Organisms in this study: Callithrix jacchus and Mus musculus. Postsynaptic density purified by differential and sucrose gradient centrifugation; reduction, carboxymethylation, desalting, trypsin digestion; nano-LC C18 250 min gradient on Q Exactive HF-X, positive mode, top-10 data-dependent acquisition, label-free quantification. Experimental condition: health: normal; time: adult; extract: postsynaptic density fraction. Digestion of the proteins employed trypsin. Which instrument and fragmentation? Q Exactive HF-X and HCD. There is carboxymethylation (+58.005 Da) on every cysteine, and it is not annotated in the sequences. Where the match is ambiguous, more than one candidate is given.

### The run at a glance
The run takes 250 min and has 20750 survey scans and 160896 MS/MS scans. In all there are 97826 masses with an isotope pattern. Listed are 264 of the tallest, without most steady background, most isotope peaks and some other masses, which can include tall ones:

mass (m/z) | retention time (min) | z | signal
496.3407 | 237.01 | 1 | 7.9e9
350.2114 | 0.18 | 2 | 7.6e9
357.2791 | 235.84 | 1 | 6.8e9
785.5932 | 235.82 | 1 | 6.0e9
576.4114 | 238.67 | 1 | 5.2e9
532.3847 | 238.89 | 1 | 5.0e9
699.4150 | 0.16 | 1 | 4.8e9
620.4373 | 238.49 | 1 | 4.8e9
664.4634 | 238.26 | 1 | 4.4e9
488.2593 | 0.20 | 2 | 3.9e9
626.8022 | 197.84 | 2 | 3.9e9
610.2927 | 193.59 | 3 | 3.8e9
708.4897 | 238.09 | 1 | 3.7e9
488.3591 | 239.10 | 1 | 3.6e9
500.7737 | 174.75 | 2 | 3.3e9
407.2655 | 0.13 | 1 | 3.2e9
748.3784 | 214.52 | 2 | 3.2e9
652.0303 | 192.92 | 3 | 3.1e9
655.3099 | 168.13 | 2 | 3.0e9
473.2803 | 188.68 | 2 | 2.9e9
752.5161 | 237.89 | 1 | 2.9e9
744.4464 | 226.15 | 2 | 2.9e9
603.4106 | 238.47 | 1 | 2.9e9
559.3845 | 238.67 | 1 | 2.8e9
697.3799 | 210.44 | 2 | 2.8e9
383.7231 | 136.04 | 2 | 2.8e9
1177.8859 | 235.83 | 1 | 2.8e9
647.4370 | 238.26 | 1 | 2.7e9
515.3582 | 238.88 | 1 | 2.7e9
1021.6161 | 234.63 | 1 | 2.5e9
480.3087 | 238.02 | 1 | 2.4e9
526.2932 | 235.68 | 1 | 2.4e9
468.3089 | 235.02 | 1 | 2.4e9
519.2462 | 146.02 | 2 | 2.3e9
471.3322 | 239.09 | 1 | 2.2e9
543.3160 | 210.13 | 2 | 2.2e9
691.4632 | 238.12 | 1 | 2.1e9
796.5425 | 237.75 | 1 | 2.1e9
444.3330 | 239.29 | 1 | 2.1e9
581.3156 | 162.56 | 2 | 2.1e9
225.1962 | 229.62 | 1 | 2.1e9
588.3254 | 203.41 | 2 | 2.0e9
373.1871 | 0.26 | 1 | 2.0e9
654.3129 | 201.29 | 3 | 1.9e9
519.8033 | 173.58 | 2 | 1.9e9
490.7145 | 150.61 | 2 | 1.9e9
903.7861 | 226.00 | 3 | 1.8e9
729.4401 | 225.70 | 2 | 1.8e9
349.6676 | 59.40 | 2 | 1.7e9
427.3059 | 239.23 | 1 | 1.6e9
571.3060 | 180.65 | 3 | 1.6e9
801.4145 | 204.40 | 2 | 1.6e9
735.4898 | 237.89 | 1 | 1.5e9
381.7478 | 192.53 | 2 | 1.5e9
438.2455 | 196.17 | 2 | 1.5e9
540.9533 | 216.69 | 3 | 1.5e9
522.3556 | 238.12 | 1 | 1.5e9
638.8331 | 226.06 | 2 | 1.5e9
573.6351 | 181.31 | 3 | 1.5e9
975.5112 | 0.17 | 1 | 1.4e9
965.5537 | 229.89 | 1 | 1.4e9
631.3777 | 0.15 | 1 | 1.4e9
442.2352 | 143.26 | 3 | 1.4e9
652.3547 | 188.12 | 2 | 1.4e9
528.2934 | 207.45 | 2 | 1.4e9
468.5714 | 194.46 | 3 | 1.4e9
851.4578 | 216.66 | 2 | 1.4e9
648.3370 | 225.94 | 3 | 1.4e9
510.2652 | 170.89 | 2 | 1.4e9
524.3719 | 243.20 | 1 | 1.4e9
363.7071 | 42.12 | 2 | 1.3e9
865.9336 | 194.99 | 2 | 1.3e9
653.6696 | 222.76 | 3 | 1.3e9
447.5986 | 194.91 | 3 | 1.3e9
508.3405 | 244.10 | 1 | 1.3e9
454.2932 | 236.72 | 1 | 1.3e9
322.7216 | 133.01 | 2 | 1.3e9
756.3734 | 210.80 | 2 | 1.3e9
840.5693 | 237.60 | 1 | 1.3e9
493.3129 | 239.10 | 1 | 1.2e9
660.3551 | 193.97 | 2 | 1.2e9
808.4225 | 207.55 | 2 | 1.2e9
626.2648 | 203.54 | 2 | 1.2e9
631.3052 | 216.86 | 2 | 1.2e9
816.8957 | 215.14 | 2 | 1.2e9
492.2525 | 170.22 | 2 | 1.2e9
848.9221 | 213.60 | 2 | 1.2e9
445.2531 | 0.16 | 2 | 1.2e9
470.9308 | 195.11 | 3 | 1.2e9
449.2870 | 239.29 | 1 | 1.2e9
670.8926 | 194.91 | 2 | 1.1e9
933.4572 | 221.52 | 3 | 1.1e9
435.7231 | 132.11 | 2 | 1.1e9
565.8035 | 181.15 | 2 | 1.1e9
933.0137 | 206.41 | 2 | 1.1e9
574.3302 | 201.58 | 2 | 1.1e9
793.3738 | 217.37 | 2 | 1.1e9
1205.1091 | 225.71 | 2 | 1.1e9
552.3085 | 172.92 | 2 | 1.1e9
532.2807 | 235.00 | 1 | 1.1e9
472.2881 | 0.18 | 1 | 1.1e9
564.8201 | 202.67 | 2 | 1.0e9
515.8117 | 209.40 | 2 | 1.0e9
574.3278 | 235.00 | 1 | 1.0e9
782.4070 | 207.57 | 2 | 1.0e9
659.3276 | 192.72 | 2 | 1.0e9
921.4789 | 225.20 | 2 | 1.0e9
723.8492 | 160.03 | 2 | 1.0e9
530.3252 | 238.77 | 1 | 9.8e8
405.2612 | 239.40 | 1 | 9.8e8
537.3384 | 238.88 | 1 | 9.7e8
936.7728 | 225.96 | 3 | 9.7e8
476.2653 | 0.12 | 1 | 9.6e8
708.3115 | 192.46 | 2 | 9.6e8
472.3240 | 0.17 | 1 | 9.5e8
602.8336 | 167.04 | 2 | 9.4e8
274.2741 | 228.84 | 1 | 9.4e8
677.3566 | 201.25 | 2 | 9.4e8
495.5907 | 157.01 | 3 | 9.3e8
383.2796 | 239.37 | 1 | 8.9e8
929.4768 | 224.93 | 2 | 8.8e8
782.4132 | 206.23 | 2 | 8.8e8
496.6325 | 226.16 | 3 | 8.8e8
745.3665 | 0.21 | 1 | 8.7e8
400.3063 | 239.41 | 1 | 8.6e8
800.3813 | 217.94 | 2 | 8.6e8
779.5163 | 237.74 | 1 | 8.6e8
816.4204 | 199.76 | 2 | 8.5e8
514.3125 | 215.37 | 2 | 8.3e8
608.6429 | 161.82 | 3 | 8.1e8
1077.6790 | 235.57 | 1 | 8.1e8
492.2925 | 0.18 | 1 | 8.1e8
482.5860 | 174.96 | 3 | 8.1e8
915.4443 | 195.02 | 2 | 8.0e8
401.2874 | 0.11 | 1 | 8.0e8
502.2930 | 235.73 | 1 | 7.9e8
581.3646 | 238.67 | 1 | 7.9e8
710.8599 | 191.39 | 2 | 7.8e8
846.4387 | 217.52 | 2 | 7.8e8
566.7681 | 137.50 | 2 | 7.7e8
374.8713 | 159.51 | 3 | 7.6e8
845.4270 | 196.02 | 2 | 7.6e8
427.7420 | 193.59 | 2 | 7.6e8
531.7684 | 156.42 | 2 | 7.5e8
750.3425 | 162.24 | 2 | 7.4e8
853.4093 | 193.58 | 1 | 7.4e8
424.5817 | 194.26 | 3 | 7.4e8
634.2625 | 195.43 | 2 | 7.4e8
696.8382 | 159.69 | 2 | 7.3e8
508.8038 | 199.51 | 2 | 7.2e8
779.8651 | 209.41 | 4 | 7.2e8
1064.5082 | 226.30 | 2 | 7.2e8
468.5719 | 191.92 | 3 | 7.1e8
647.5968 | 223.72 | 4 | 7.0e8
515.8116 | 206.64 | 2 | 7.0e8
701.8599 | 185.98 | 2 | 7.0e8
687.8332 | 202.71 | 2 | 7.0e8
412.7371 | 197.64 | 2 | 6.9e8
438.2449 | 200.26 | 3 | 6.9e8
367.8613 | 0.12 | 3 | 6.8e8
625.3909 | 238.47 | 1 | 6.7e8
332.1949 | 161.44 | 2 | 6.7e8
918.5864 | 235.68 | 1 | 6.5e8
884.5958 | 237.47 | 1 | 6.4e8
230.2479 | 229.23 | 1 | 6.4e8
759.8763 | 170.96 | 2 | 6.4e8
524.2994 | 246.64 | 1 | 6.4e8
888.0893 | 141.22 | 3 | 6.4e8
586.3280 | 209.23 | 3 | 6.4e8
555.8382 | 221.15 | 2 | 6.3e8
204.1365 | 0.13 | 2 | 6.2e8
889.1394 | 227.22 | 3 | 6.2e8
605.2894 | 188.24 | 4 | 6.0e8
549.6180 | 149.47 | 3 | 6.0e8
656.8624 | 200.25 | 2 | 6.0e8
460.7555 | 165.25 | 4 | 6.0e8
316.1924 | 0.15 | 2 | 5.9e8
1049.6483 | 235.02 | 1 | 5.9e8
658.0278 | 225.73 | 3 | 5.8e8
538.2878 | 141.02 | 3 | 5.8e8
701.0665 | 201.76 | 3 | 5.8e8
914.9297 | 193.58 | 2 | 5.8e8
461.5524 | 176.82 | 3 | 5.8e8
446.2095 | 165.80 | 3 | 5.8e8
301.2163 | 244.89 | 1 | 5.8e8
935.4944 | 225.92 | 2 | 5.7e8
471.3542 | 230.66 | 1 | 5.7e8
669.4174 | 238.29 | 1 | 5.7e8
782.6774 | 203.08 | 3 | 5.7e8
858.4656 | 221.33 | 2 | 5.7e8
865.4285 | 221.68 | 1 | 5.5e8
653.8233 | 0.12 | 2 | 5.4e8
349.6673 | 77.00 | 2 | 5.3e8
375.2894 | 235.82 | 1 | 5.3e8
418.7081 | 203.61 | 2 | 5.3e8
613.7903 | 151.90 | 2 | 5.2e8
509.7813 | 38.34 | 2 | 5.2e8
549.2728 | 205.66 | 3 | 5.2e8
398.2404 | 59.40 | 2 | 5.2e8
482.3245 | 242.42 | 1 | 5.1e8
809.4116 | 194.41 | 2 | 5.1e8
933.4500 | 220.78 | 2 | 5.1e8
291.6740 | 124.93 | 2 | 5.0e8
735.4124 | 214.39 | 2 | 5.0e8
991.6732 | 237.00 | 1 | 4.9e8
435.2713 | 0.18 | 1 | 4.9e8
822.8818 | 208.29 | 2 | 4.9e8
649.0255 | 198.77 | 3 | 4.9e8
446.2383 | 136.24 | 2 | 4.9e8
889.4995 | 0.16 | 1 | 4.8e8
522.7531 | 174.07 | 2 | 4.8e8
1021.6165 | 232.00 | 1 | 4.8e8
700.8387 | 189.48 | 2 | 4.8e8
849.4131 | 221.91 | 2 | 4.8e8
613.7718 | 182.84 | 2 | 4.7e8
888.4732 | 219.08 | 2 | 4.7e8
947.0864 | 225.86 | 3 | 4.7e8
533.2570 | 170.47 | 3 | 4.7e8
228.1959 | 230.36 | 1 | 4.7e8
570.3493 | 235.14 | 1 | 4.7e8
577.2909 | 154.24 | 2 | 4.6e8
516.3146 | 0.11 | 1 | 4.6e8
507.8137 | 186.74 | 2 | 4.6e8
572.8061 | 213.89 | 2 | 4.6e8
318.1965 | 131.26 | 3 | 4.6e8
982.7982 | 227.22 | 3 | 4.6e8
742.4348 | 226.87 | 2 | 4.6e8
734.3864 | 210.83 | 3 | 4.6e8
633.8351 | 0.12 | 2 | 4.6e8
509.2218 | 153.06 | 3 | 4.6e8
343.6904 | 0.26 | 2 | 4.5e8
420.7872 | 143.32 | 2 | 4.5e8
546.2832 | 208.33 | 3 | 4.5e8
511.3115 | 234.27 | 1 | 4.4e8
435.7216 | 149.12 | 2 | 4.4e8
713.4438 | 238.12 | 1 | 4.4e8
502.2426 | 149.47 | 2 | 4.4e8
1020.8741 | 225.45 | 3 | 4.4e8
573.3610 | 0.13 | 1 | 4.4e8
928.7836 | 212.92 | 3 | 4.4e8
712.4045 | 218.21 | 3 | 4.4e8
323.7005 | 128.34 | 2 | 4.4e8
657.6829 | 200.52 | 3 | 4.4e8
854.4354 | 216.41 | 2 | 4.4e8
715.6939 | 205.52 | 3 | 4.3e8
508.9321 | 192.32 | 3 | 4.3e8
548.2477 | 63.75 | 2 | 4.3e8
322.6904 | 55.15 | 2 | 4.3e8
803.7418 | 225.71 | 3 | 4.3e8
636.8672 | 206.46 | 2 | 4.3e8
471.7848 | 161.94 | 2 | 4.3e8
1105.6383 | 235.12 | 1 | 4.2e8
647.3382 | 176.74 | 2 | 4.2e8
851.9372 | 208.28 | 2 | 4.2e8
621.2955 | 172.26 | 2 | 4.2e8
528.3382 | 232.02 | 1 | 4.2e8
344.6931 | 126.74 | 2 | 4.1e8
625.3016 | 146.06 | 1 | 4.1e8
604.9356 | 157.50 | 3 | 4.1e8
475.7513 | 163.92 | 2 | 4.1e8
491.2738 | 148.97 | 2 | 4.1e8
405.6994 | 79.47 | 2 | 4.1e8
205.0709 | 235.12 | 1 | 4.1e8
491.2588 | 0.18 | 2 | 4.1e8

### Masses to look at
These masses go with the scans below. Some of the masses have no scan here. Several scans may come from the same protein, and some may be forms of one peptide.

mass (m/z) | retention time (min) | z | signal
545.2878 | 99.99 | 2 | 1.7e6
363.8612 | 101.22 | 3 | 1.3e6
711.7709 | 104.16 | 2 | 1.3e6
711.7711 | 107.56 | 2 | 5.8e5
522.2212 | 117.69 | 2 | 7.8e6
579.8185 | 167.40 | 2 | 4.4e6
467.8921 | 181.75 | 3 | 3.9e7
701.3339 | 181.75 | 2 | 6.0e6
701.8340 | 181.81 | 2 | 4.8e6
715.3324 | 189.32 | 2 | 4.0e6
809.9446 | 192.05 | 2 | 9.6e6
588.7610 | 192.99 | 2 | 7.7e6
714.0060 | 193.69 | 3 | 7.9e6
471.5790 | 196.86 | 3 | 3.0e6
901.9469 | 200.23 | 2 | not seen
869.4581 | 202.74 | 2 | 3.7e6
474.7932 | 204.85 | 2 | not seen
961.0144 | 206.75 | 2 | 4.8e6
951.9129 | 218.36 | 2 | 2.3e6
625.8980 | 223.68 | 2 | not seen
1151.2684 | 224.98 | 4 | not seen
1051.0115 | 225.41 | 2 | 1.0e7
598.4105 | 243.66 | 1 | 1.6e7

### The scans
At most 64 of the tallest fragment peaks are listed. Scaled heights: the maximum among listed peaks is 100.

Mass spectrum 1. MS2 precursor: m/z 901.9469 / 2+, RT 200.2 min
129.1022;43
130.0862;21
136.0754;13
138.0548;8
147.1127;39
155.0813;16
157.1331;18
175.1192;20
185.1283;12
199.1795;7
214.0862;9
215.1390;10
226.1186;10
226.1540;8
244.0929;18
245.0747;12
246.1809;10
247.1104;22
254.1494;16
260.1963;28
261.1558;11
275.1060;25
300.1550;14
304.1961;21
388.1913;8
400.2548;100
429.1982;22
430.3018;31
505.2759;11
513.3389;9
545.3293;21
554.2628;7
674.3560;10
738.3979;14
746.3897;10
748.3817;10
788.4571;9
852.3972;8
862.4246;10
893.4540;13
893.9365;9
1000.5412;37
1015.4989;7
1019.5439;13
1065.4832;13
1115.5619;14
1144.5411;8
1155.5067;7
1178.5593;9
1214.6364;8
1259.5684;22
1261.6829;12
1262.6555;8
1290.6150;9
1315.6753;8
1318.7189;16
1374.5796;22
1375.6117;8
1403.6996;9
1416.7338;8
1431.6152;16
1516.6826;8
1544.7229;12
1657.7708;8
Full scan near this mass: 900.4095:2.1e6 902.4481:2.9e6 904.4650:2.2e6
Peak identities: none made
Leading candidate: no confident match

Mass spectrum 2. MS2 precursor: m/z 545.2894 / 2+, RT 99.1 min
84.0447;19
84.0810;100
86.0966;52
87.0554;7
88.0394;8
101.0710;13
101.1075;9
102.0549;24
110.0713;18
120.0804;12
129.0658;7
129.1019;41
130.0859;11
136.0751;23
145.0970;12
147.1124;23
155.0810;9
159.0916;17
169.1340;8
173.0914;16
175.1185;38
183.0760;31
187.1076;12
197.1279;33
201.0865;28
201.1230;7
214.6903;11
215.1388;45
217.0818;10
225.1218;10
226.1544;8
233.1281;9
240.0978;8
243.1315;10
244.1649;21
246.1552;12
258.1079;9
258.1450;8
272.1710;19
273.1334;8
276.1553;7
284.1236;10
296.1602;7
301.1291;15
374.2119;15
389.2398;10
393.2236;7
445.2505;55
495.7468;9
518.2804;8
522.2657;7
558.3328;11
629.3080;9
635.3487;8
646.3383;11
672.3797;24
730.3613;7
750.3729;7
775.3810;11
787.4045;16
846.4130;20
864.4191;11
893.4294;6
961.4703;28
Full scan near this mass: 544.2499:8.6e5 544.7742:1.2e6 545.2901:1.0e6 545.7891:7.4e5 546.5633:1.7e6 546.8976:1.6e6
Peak identities:
175.1185 → y1 +R
393.2236 → y3 +AF
522.2657 → y4 +E
635.3487 → y5 +L
750.3729 → y6 +D
864.4191 → y7 +N
961.4703 → y8 +P
226.1544 → b2 +KP
846.4130 → y7-H2O
101.1075 → a1
84.0447 → immonium E-H2O
84.0810 → immonium K-NH3
86.0966 → immonium L/I
87.0554 → immonium N
88.0394 → immonium D
102.0549 → immonium E
120.0804 → immonium F
Leading candidate: KPNDLEAFR - 0.99

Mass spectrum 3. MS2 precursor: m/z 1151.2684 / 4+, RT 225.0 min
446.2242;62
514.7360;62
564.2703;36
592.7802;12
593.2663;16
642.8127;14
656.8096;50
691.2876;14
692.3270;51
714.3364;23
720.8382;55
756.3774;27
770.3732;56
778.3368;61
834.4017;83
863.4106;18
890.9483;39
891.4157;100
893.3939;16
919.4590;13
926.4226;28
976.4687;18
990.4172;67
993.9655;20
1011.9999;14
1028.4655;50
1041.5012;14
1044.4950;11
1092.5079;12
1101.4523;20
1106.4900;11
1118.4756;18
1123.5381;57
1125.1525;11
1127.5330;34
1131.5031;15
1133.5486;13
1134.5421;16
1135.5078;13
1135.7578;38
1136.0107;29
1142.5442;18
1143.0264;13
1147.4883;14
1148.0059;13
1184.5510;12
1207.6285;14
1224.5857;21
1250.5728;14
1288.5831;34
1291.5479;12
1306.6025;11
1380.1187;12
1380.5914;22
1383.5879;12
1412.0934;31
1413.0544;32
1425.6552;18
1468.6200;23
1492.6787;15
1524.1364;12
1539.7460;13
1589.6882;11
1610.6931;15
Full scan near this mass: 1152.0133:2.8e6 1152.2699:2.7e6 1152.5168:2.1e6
Peak identities: none made
Leading candidate: no reliable match

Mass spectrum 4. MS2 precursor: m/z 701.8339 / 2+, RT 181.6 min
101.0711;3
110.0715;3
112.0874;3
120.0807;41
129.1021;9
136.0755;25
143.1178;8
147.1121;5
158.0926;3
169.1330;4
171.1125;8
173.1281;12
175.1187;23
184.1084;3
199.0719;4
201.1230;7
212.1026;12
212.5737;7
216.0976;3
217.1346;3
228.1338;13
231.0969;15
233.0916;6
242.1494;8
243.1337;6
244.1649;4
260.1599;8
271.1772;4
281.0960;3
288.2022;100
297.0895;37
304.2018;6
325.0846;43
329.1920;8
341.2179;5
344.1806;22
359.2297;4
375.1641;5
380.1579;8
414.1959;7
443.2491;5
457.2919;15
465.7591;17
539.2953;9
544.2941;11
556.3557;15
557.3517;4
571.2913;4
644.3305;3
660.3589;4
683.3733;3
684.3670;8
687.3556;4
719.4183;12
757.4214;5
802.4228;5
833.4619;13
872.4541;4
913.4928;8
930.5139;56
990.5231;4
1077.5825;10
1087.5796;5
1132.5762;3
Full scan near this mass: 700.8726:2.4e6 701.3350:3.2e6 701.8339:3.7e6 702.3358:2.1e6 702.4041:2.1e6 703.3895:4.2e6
Peak identities:
147.1121 → y1 +K
244.1649 → y2 +P
457.2919 → y4 +GR
556.3557 → y5 +V
719.4183 → y6 +Y
833.4619 → y7 +N
930.5139 → y8 +P
465.7591 → y8^2
1077.5825 → y9 +F
539.2953 → y9^2
325.0846 → b2 +YC
129.1021 → y1-H2O
913.4928 → y8-NH3
297.0895 → a2
184.1084 → PN-CO internal
212.1026 → PN internal
375.1641 → PNY internal
687.3556 → PNYVGR internal
112.0874 → immonium R-NH3
120.0807 → immonium F
136.0755 → immonium Y
Leading candidate: YCFPNYVGRPK selected as M+1 - 0.99

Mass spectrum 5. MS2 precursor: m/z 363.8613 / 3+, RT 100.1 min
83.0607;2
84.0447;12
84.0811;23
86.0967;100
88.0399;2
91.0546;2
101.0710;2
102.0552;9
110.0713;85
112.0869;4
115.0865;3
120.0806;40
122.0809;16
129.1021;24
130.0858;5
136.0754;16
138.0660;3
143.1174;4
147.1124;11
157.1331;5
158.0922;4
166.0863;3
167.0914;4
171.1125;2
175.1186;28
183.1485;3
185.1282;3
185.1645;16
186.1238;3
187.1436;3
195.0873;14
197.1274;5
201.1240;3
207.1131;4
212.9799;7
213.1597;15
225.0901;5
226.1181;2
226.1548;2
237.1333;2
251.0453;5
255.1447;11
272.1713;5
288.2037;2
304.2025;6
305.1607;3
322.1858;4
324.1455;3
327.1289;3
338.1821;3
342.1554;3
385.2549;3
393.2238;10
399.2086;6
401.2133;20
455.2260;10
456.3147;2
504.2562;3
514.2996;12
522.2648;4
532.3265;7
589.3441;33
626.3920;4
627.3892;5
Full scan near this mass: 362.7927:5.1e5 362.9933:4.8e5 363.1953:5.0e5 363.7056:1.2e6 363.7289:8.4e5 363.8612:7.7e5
The same neutral mass as scan 2, in a different charge state. Recurring here: that scan's b2, y1, y3 and y4.
Peak identities:
175.1186 → y1 +R
322.1858 → y2 +F
393.2238 → y3 +A
522.2648 → y4 +E
226.1548 → b2 +KP
455.2260 → b4 +ND
158.0922 → y1-NH3
305.1607 → y2-NH3
504.2562 → y4-H2O
327.1289 → PND internal
84.0447 → immonium E-H2O
84.0811 → immonium K-NH3
86.0967 → immonium L/I
88.0399 → immonium D
102.0552 → immonium E
112.0869 → immonium R-NH3
120.0806 → immonium F
Leading candidate: KPNDLEAFR - 0.99

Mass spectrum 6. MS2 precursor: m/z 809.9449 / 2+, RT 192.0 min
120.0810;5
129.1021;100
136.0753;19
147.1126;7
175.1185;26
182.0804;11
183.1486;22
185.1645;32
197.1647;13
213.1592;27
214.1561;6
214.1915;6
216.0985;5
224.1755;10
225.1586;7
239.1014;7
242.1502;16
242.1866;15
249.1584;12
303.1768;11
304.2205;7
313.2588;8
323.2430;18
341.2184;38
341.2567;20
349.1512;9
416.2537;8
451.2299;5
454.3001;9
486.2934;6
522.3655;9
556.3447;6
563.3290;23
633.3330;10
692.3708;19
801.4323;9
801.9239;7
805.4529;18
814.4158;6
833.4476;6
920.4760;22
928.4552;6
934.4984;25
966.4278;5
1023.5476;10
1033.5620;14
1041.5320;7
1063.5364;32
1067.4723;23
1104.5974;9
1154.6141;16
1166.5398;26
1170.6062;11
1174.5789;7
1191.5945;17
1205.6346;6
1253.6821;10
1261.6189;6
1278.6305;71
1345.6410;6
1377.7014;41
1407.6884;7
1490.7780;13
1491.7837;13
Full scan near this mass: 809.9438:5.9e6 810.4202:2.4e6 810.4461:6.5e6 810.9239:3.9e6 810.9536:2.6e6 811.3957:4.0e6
Peak identities:
175.1185 → y1 +R
303.1768 → y2 +Q
416.2537 → y3 +I
563.3290 → y4 +F
692.3708 → y5 +E
805.4529 → y6 +I
934.4984 → y7 +E
1063.5364 → y8 +E
1191.5945 → y9 +Q
1278.6305 → y10 +S
1377.7014 → y11 +V
1490.7780 → y12 +L
242.1866 → b2 +KL
341.2567 → b3 +V
556.3447 → b5 +SQ
1174.5789 → y9-NH3
1261.6189 → y10-NH3
224.1755 → b2-H2O
225.1586 → b2-NH3
323.2430 → b3-H2O
214.1915 → a2
313.2588 → a3
801.4323 → p-NH3^2
185.1645 → LV-CO internal
213.1592 → LV internal
214.1561 → IQ-CO internal
216.0985 → SQ internal
242.1502 → IQ internal
120.0810 → immonium F
1491.7837 → y12 iso1
Leading candidate: KLVSQEEIEFIQR - 0.99

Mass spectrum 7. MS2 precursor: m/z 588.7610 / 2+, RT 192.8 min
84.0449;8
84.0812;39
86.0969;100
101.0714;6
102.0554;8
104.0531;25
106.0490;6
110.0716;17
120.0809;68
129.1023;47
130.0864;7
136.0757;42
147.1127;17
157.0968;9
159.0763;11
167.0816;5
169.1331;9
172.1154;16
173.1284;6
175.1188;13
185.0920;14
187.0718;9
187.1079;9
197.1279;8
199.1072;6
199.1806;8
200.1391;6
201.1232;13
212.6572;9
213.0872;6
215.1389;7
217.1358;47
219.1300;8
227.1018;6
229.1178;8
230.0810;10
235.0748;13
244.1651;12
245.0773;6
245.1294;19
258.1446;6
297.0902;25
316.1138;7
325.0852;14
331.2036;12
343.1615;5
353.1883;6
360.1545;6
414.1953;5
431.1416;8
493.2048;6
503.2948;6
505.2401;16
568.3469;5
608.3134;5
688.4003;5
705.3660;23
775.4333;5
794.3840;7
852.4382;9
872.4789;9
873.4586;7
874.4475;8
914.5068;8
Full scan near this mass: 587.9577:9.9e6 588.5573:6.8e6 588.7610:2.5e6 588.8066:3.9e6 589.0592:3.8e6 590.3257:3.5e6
Peak identities:
175.1188 → y1 +R
331.2036 → y3 +VG
608.3134 → y5 +NY
705.3660 → y6 +P
353.1883 → y6^2
852.4382 → y7 +F
325.0852 → b2 +YC
297.0902 → a2
120.0809 → immonium F
136.0757 → immonium Y
Leading candidate: YCFPNYVGR - 0.70

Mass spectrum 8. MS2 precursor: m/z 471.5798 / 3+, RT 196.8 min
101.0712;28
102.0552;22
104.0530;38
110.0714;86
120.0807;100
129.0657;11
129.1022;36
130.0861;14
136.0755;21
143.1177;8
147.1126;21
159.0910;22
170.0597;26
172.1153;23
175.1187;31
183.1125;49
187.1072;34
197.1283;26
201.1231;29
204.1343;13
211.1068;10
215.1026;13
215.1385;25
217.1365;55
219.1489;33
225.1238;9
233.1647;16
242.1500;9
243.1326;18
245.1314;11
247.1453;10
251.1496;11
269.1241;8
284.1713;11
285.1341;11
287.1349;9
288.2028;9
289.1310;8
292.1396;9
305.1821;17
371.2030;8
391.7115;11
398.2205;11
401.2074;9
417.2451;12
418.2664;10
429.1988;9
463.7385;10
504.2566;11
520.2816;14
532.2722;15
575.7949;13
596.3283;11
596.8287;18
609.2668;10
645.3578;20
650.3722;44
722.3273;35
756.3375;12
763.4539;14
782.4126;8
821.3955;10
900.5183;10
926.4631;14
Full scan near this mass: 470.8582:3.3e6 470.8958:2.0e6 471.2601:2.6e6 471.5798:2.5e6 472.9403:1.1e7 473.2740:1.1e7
Peak identities:
175.1187 → y1 +R
417.2451 → y3 +LE
532.2722 → y4 +D
645.3578 → y5 +L
782.4126 → y6 +H
391.7115 → y6^2
926.4631 → y8 +GS
463.7385 → y8^2
520.2816 → y9^2 +L
245.1314 → b2 +ML
287.1349 → y2-NH3
575.7949 → y10-H2O^2
217.1365 → a2
102.0552 → immonium E
104.0530 → immonium M
110.0714 → immonium H
Leading candidate: MLELGSHLDLER - 0.99

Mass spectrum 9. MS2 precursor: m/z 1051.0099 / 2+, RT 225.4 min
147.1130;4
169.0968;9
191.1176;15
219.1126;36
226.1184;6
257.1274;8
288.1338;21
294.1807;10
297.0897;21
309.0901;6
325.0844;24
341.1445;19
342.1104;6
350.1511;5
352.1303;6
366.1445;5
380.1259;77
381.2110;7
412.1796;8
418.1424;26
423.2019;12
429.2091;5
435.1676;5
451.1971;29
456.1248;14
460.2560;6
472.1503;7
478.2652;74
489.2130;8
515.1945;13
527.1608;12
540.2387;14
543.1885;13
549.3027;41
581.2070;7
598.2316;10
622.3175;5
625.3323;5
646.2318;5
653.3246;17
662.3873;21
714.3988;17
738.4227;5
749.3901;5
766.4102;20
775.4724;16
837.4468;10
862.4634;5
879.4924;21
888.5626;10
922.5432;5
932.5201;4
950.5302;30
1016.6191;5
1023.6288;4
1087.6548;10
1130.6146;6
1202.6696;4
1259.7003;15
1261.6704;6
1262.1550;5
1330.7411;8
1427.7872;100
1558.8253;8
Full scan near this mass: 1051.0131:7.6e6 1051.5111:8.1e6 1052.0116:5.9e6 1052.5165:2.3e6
Peak identities:
147.1130 → y1 +K
294.1807 → y2 +F
381.2110 → y3 +S
478.2652 → y4 +P
549.3027 → y5 +A
662.3873 → y6 +L
775.4724 → y7 +L
888.5626 → y8 +L
1016.6191 → y9 +Q
1087.6548 → y10 +A
1202.6696 → y11 +D
1259.7003 → y12 +G
1330.7411 → y13 +A
1427.7872 → y14 +P
714.3988 → y14^2
1558.8253 → y15 +M
219.1126 → b2 +AF
380.1259 → b3 +C
543.1885 → b4 +Y
460.2560 → y4-H2O
191.1176 → a2
352.1303 → a3
515.1945 → a4
169.0968 → PA internal
226.1184 → PAG internal
297.0897 → CY-CO internal
309.0901 → FC internal
325.0844 → CY internal
341.1445 → PAGD internal
412.1796 → PAGDA internal
456.1248 → CYM internal
472.1503 → FCY internal
540.2387 → PAGDAQ internal
Leading candidate: AFCYMPAGDAQLLLAPSFK - 0.99

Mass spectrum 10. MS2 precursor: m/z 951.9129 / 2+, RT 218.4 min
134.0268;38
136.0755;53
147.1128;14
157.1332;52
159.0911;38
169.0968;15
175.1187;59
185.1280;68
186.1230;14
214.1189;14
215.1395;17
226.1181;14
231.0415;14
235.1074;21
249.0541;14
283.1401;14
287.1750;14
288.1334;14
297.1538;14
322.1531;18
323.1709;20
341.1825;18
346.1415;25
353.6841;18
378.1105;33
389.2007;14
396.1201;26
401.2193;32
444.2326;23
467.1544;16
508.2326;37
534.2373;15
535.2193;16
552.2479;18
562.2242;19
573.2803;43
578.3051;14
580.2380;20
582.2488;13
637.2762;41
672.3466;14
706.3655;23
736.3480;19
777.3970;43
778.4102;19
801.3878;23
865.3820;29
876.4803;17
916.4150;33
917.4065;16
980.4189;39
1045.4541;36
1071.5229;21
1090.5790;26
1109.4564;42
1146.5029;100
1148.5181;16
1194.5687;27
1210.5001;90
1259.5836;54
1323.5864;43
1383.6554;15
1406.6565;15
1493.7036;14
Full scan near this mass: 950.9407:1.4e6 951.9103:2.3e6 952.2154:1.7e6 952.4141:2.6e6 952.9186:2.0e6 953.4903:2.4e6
Peak identities:
175.1187 → y1 +R
322.1531 → y2 +M(ox)
508.2326 → y3 +W
637.2762 → y4 +E
736.3480 → y5 +V
865.3820 → y6 +E
980.4189 → y7 +D
1109.4564 → y8 +E
1210.5001 → y9 +T
1323.5864 → y10 +L
185.1280 → b2 +AL
346.1415 → b3 +C
580.2380 → b5 +SF
444.2326 → y3-CH4SO
573.2803 → y4-CH4SO
672.3466 → y5-CH4SO
801.3878 → y6-CH4SO
916.4150 → y7-CH4SO
1045.4541 → y8-CH4SO
1146.5029 → y9-CH4SO
1259.5836 → y10-CH4SO
1406.6565 → y11-CH4SO
562.2242 → b5-H2O
157.1332 → a2
552.2479 → a5
378.1105 → CSF-H2O internal
396.1201 → CSF internal
159.0911 → immonium W
Leading candidate: ALCSFLTEDEVEWM(ox)R - 0.99

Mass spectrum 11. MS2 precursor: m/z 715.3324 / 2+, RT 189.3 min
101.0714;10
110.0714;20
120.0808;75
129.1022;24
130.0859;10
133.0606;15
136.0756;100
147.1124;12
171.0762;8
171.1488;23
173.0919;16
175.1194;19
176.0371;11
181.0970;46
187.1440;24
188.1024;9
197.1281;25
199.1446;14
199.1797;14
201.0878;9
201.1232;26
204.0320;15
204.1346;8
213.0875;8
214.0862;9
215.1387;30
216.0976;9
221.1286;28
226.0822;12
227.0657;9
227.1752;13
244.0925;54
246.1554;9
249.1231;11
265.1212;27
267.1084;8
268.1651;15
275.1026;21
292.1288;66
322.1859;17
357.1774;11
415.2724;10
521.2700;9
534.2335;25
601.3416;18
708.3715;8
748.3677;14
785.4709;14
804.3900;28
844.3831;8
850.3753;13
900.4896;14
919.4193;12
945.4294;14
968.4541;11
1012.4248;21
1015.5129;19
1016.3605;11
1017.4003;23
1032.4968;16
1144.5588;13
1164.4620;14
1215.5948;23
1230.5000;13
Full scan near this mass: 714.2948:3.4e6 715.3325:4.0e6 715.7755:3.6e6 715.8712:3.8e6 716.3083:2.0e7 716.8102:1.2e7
Peak identities:
215.1387 → y2 +PV
844.3831 → y7
945.4294 → y8 +T
244.0925 → b2 +DQ
357.1774 → b3 +L
197.1281 → y2-H2O
226.0822 → b2-H2O
227.0657 → b2-NH3
216.0976 → a2
101.0714 → immonium Q
110.0714 → immonium H
120.0808 → immonium F
Leading candidate: DQLQTFSEEHPV - 0.85

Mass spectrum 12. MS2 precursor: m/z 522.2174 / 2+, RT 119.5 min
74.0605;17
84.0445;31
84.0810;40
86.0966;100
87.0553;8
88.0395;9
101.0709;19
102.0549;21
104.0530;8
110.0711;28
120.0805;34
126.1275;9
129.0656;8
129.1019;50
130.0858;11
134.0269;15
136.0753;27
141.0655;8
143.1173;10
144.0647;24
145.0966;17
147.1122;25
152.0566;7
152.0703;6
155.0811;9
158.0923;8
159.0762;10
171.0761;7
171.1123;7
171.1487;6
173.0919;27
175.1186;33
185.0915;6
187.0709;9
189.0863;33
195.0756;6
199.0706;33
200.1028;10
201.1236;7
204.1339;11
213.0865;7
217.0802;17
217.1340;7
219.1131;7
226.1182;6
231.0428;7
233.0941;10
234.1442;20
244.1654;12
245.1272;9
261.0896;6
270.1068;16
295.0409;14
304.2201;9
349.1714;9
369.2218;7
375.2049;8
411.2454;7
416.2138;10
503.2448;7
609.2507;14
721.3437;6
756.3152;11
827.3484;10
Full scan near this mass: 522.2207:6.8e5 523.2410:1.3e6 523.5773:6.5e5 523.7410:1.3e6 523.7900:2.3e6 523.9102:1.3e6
Peak identities:
147.1122 → y1 +K
234.1442 → y2 +S
349.1714 → y3 +D
609.2507 → y5 +CV
756.3152 → y6 +F
827.3484 → y7 +A
217.0802 → b2 +DT
129.1019 → y1-H2O
130.0858 → y1-NH3
199.0706 → b2-H2O
270.1068 → b3-H2O
88.0395 → a1
189.0863 → a2
74.0605 → immonium T
84.0810 → immonium K-NH3
120.0805 → immonium F
Leading candidate: DTAFCVDSK - 0.90

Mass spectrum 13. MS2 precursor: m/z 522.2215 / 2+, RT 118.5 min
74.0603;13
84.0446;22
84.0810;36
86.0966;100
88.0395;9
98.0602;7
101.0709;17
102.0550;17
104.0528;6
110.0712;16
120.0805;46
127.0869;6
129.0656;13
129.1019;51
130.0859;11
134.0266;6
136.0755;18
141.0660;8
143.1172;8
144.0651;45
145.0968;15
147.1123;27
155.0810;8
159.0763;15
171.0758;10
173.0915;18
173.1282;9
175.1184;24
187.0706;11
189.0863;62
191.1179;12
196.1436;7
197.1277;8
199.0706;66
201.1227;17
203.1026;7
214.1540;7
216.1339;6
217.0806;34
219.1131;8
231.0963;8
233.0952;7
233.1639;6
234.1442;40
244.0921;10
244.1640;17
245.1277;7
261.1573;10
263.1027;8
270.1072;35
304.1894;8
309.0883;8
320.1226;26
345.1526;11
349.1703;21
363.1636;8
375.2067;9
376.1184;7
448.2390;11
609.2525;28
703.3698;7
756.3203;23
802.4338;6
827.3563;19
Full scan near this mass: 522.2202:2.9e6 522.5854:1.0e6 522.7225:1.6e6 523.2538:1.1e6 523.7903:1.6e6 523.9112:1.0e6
The same precursor as scan 12. The peaks in common include scan 12's b2, y1, y2, y3, y5, y6 and y7.
Peak identities:
147.1123 → y1 +K
234.1442 → y2 +S
349.1703 → y3 +D
448.2390 → y4 +V
609.2525 → y5 +C
756.3203 → y6 +F
827.3563 → y7 +A
217.0806 → b2 +DT
129.1019 → y1-H2O
130.0859 → y1-NH3
216.1339 → y2-H2O
199.0706 → b2-H2O
270.1072 → b3-H2O
88.0395 → a1
189.0863 → a2
376.1184 → CVD internal
74.0603 → immonium T
84.0810 → immonium K-NH3
120.0805 → immonium F
Leading candidate: DTAFCVDSK - 0.99

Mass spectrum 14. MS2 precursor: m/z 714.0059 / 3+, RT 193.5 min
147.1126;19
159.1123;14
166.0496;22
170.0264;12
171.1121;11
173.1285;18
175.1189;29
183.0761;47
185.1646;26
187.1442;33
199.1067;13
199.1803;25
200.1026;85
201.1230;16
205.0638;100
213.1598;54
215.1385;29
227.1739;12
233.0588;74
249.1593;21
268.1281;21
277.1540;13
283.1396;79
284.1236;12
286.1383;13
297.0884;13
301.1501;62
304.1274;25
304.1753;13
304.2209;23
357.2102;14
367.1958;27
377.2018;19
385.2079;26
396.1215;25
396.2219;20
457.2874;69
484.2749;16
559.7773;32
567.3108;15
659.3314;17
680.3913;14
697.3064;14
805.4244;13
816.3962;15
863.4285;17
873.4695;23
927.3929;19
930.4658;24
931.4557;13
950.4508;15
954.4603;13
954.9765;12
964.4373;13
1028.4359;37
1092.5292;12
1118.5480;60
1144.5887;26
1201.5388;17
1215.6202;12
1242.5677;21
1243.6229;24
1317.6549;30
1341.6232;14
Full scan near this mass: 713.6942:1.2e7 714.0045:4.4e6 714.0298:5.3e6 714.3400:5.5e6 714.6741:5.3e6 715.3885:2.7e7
Peak identities:
147.1126 → y1 +K
377.2018 → y3 +TE
964.4373 → y8
1092.5292 → y9 +K
1317.6549 → y11 +PQ
659.3314 → y11^2
816.3962 → y14^2 +SIN
233.0588 → b2 +AC
396.1215 → b3 +Y
205.0638 → a2
Leading candidate: ACYLSINPQKDETLETEK - 0.90

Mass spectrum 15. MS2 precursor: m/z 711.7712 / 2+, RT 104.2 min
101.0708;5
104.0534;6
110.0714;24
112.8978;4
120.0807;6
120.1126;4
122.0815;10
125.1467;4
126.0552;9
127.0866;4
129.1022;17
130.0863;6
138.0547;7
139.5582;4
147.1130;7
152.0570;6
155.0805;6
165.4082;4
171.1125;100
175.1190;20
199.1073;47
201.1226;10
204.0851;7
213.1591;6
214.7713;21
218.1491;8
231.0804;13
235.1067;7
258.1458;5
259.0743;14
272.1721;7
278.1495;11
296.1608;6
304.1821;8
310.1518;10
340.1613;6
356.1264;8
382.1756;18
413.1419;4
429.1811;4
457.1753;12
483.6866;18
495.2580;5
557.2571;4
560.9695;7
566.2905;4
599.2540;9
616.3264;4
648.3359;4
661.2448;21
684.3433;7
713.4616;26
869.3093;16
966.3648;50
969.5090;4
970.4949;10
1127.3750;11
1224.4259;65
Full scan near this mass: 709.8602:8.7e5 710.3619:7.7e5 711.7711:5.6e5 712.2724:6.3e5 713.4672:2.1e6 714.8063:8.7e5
Peak identities:
175.1190 → y1 +R
869.3093 → y7
966.3648 → y8 +P
483.6866 → y8^2
1127.3750 → y9 +C
1224.4259 → y10 +P
661.2448 → y11^2 +P
199.1073 → b2 +TP
296.1608 → b3 +P
457.1753 → b4 +C
278.1495 → b3-H2O
171.1125 → a2
429.1811 → a4
231.0804 → PC-CO internal
259.0743 → PC internal
356.1264 → PPC internal
Leading candidate: TPPCPPSCSCTR - 0.99

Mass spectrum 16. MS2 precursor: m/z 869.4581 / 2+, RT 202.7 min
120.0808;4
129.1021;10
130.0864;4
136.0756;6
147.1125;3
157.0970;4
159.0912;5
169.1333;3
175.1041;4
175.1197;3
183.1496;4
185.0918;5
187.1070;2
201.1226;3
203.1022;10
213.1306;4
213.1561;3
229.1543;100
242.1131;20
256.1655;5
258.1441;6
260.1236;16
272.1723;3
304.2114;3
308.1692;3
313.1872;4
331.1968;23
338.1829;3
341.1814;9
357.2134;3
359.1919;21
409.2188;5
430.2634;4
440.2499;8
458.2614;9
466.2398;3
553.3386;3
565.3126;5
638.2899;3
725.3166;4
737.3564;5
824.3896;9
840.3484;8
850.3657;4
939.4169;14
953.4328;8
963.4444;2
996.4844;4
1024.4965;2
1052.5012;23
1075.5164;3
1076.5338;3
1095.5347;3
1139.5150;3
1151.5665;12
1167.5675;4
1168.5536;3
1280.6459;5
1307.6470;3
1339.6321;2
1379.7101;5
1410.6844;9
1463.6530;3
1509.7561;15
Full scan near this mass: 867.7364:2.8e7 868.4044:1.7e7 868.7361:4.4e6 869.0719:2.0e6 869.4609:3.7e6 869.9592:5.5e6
Peak identities:
229.1543 → y2 +PI
1167.5675 → y12
1280.6459 → y13 +L
1379.7101 → y14 +V
203.1022 → b2 +TT
260.1236 → b3 +G
359.1919 → b4 +V
458.2614 → b5 +V
1410.6844 → b15
1509.7561 → b16 +V
185.0918 → b2-H2O
242.1131 → b3-H2O
341.1814 → b4-H2O
440.2499 → b5-H2O
553.3386 → b6-H2O
331.1968 → a4
430.2634 → a5
129.1021 → GV-CO internal
157.0970 → GV internal
201.1226 → VT internal
256.1655 → GVV internal
258.1441 → TGV internal
308.1692 → HAV internal
338.1829 → VTH internal
357.2134 → TGVV internal
409.2188 → VTHA internal
Leading candidate: TTGVVLDSGDGVTHAVPI - 0.90

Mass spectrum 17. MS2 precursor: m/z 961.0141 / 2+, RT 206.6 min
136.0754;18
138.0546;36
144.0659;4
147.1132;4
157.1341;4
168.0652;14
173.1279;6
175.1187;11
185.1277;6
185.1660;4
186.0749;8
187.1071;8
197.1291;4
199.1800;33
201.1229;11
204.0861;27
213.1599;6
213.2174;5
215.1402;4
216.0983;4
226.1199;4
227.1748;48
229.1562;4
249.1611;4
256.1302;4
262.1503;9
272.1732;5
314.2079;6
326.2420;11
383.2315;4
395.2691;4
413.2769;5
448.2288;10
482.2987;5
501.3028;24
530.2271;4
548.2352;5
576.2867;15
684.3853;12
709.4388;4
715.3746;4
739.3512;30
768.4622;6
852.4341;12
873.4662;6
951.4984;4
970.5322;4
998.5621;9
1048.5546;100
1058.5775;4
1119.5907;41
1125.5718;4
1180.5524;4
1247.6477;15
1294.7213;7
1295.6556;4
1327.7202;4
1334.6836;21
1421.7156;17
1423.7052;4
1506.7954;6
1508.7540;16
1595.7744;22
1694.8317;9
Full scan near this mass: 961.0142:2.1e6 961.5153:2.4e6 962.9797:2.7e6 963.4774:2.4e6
Peak identities:
175.1187 → y1 +R
262.1503 → y2 +S
448.2288 → y3 +W
576.2867 → y4 +Q
739.3512 → y5 +Y
852.4341 → y6 +I
951.4984 → y7 +V
1048.5546 → y8 +P
1119.5907 → y9 +A
1247.6477 → y10 +Q
1334.6836 → y11 +S
1421.7156 → y12 +S
1508.7540 → y13 +S
1595.7744 → y14 +S
1694.8317 → y15 +V
227.1748 → b2 +LI
326.2420 → b3 +V
413.2769 → b4 +S
873.4662 → b9
395.2691 → b4-H2O
482.2987 → b5-H2O
1327.7202 → b13-H2O
199.1800 → a2
185.1660 → IV-CO internal
187.1071 → VS internal
197.1291 → PV internal
213.1599 → IV internal
216.0983 → SQ internal
136.0754 → immonium Y
Leading candidate: LIVSSSSQAPVIYQWSR - 0.99

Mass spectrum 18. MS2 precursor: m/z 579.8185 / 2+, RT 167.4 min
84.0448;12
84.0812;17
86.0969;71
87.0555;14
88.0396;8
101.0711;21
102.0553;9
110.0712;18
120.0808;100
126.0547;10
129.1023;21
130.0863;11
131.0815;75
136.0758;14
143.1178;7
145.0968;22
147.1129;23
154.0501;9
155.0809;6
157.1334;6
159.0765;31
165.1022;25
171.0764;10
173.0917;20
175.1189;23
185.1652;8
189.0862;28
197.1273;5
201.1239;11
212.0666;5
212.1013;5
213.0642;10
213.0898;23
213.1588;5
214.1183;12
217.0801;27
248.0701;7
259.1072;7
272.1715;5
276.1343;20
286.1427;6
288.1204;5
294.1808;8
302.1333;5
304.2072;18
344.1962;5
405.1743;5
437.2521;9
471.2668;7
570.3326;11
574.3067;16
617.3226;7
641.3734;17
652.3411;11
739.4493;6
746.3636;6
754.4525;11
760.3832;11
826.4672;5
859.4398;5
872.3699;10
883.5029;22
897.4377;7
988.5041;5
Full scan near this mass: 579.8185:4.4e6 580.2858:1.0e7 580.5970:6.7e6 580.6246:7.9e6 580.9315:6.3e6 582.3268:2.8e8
Peak identities:
175.1189 → y1 +R
272.1715 → y2 +P
471.2668 → y4 +QA
570.3326 → y5 +V
641.3734 → y6 +A
754.4525 → y7 +L
883.5029 → y8 +E
276.1343 → b2 +FQ
405.1743 → b3 +E
259.1072 → b2-NH3
84.0448 → immonium E-H2O
86.0969 → immonium L/I
101.0711 → immonium Q
102.0553 → immonium E
120.0808 → immonium F
Leading candidate: FQELAVQAPR - 0.99

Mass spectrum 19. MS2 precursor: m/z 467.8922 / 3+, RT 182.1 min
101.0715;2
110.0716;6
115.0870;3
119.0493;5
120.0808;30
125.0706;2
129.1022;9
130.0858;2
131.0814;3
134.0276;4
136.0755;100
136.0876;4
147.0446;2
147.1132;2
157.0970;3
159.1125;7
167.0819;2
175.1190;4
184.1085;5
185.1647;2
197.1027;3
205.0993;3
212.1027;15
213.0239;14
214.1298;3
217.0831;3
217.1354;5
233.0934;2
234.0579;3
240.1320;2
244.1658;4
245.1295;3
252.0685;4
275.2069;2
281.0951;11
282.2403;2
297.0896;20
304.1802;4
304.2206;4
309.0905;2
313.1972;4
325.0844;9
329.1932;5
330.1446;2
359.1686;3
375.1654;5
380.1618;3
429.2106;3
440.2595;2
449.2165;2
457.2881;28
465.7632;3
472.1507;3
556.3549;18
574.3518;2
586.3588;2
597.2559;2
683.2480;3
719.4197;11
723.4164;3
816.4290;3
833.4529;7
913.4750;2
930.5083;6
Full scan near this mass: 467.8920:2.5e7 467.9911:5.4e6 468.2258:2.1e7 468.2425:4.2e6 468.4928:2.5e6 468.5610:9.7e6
Peak identities:
147.1132 → y1 +K
244.1658 → y2 +P
457.2881 → y4 +GR
556.3549 → y5 +V
719.4197 → y6 +Y
833.4529 → y7 +N
930.5083 → y8 +P
465.7632 → y8^2
325.0844 → b2 +YC
472.1507 → b3 +F
683.2480 → b5 +PN
129.1022 → y1-H2O
130.0858 → y1-NH3
440.2595 → y4-NH3
816.4290 → y7-NH3
913.4750 → y8-NH3
297.0896 → a2
157.0970 → VG internal
184.1085 → PN-CO internal
212.1027 → PN internal
214.1298 → GR internal
245.1295 → FP internal
281.0951 → CF-CO internal
309.0905 → CF internal
313.1972 → VGR internal
359.1686 → FPN internal
375.1654 → PNY internal
120.0808 → immonium F
136.0755 → immonium Y
Leading candidate: YCFPNYVGRPK - 0.99

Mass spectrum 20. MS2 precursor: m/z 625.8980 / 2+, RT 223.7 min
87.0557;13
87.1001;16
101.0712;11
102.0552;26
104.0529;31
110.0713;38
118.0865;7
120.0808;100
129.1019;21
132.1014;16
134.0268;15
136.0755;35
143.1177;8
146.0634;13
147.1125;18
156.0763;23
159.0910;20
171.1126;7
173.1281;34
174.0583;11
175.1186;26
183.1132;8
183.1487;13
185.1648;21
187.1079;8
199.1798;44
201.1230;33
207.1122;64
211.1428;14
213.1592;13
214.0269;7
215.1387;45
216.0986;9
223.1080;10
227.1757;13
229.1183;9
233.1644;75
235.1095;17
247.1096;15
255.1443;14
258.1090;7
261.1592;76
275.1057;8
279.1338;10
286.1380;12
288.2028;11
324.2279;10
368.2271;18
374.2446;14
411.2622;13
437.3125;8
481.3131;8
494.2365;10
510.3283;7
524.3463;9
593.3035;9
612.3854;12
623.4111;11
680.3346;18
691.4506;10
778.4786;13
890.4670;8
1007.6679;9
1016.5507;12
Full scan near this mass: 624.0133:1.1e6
Peak identities:
156.0763 → y1 +H
255.1443 → y2 +V
368.2271 → y3 +I
481.3131 → y4 +I
691.4506 → y6 +PI
778.4786 → y7 +S
261.1592 → b2 +IF
374.2446 → b3 +L
233.1644 → a2
324.2279 → PII internal
411.2622 → SPII internal
437.3125 → PIII internal
110.0713 → immonium H
120.0808 → immonium F
Leading candidate: IFLVSPIIIVH - 0.99

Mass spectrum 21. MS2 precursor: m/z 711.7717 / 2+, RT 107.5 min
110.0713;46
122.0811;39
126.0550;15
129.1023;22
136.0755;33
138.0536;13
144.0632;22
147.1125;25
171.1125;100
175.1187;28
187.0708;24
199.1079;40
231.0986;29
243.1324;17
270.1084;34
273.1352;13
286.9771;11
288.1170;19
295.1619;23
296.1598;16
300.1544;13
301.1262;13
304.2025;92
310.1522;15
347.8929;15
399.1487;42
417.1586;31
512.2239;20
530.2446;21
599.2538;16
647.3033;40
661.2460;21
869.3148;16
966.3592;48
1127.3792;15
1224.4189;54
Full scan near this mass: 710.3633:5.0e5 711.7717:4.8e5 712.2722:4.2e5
The same precursor as scan 15, but 3 min later. Shared peaks include scan 15's b2, b3, y1, y7, y8, y9, y10 and y11^2.
Peak identities:
175.1187 → y1 +R
869.3148 → y7
966.3592 → y8 +P
1127.3792 → y9 +C
1224.4189 → y10 +P
661.2460 → y11^2 +P
199.1079 → b2 +TP
296.1598 → b3 +P
171.1125 → a2
Leading candidate: TPPCPPSCSCTR - 0.99

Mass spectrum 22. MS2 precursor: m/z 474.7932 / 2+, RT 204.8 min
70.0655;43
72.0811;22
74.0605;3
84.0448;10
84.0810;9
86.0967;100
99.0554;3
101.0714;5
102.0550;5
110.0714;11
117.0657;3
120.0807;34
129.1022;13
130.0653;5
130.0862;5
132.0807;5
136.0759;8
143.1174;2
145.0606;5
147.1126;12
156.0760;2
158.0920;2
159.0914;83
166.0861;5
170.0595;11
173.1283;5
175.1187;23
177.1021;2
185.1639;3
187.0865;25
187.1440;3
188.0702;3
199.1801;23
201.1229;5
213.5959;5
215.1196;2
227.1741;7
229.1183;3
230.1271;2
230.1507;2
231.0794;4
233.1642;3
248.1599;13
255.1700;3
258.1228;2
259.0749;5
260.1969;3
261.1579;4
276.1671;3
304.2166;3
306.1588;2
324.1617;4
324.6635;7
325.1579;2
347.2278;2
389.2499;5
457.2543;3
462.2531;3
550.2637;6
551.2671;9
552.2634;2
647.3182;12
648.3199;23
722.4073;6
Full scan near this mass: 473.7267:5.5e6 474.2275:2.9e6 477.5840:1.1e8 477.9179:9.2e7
Peak identities:
147.1126 → y1 +K
260.1969 → y2 +I
347.2278 → y3 +S
462.2531 → y4 +D
722.4073 → y6 +FI
227.1741 → b2 +LI
129.1022 → y1-H2O
130.0862 → y1-NH3
199.1801 → a2
84.0810 → immonium K-NH3
86.0967 → immonium L/I
120.0807 → immonium F
Leading candidate: LIFIDSIK - 0.99

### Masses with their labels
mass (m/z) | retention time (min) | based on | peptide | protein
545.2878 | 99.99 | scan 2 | KPNDLEAFR | LGI3
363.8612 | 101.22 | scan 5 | KPNDLEAFR | LGI3
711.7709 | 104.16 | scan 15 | TPPCPPSCSCTR | LGI3
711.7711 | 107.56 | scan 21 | TPPCPPSCSCTR | LGI3
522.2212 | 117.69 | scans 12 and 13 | DTAFCVDSK | LGI3
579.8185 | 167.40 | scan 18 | FQELAVQAPR | LGI3
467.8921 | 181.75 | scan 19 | YCFPNYVGRPK | Actr1a (or a close relative)
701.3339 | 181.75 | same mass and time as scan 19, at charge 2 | YCFPNYVGRPK | Actr1a (or a close relative)
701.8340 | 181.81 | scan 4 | YCFPNYVGRPK selected as M+1 | Actr1a (or a close relative)
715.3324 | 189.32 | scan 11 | DQLQTFSEEHPV | Actr1a (or a close relative)
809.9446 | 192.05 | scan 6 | KLVSQEEIEFIQR | MRPS36
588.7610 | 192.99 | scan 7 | YCFPNYVGR (uncertain) | Actr1a (or a close relative), if the peptide is right
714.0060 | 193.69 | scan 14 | ACYLSINPQKDETLETEK | Actr1a
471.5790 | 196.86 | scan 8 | MLELGSHLDLER | KCNJ4
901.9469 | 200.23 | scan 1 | unassigned | -
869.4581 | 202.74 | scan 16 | TTGVVLDSGDGVTHAVPI | Actr1a (or a close relative)
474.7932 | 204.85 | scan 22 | LIFIDSIK | AKAP9
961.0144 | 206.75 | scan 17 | LIVSSSSQAPVIYQWSR | LGI3
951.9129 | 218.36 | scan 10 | ALCSFLTEDEVEWM(ox)R | Small ribosomal subunit protein uS9m (A0A8I4A3B5)
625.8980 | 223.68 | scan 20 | IFLVSPIIIVH | KCNJ4
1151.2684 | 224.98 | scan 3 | unassigned | -
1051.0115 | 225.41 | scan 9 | AFCYMPAGDAQLLLAPSFK | LGI3
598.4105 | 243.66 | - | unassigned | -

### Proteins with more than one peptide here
- Scans 2, 5, 9, 12, 13, 15, 17, 18 and 21: 6 peptides of Leucine-rich repeat LGI family member 3 (LGI3, U3F159). These scans cover residues 36-56, 328-336, 390-406 and 505-533 of its 548 residues.
- Scans 4, 11, 14, 16 and 19: 4 peptides of Alpha-centractin (Actr1a, P61164, Mus musculus). These scans cover residues 33-43, 97-108, 153-170 and 221-238 of its 376 residues. 3 of the peptides could also come from a close relative. Scan 7 may belong here too.
- Scans 8 and 20: 2 peptides of Inward rectifier potassium channel 4 (KCNJ4, U3CS14). These scans cover residues 252-262 and 415-426 of its 444 residues.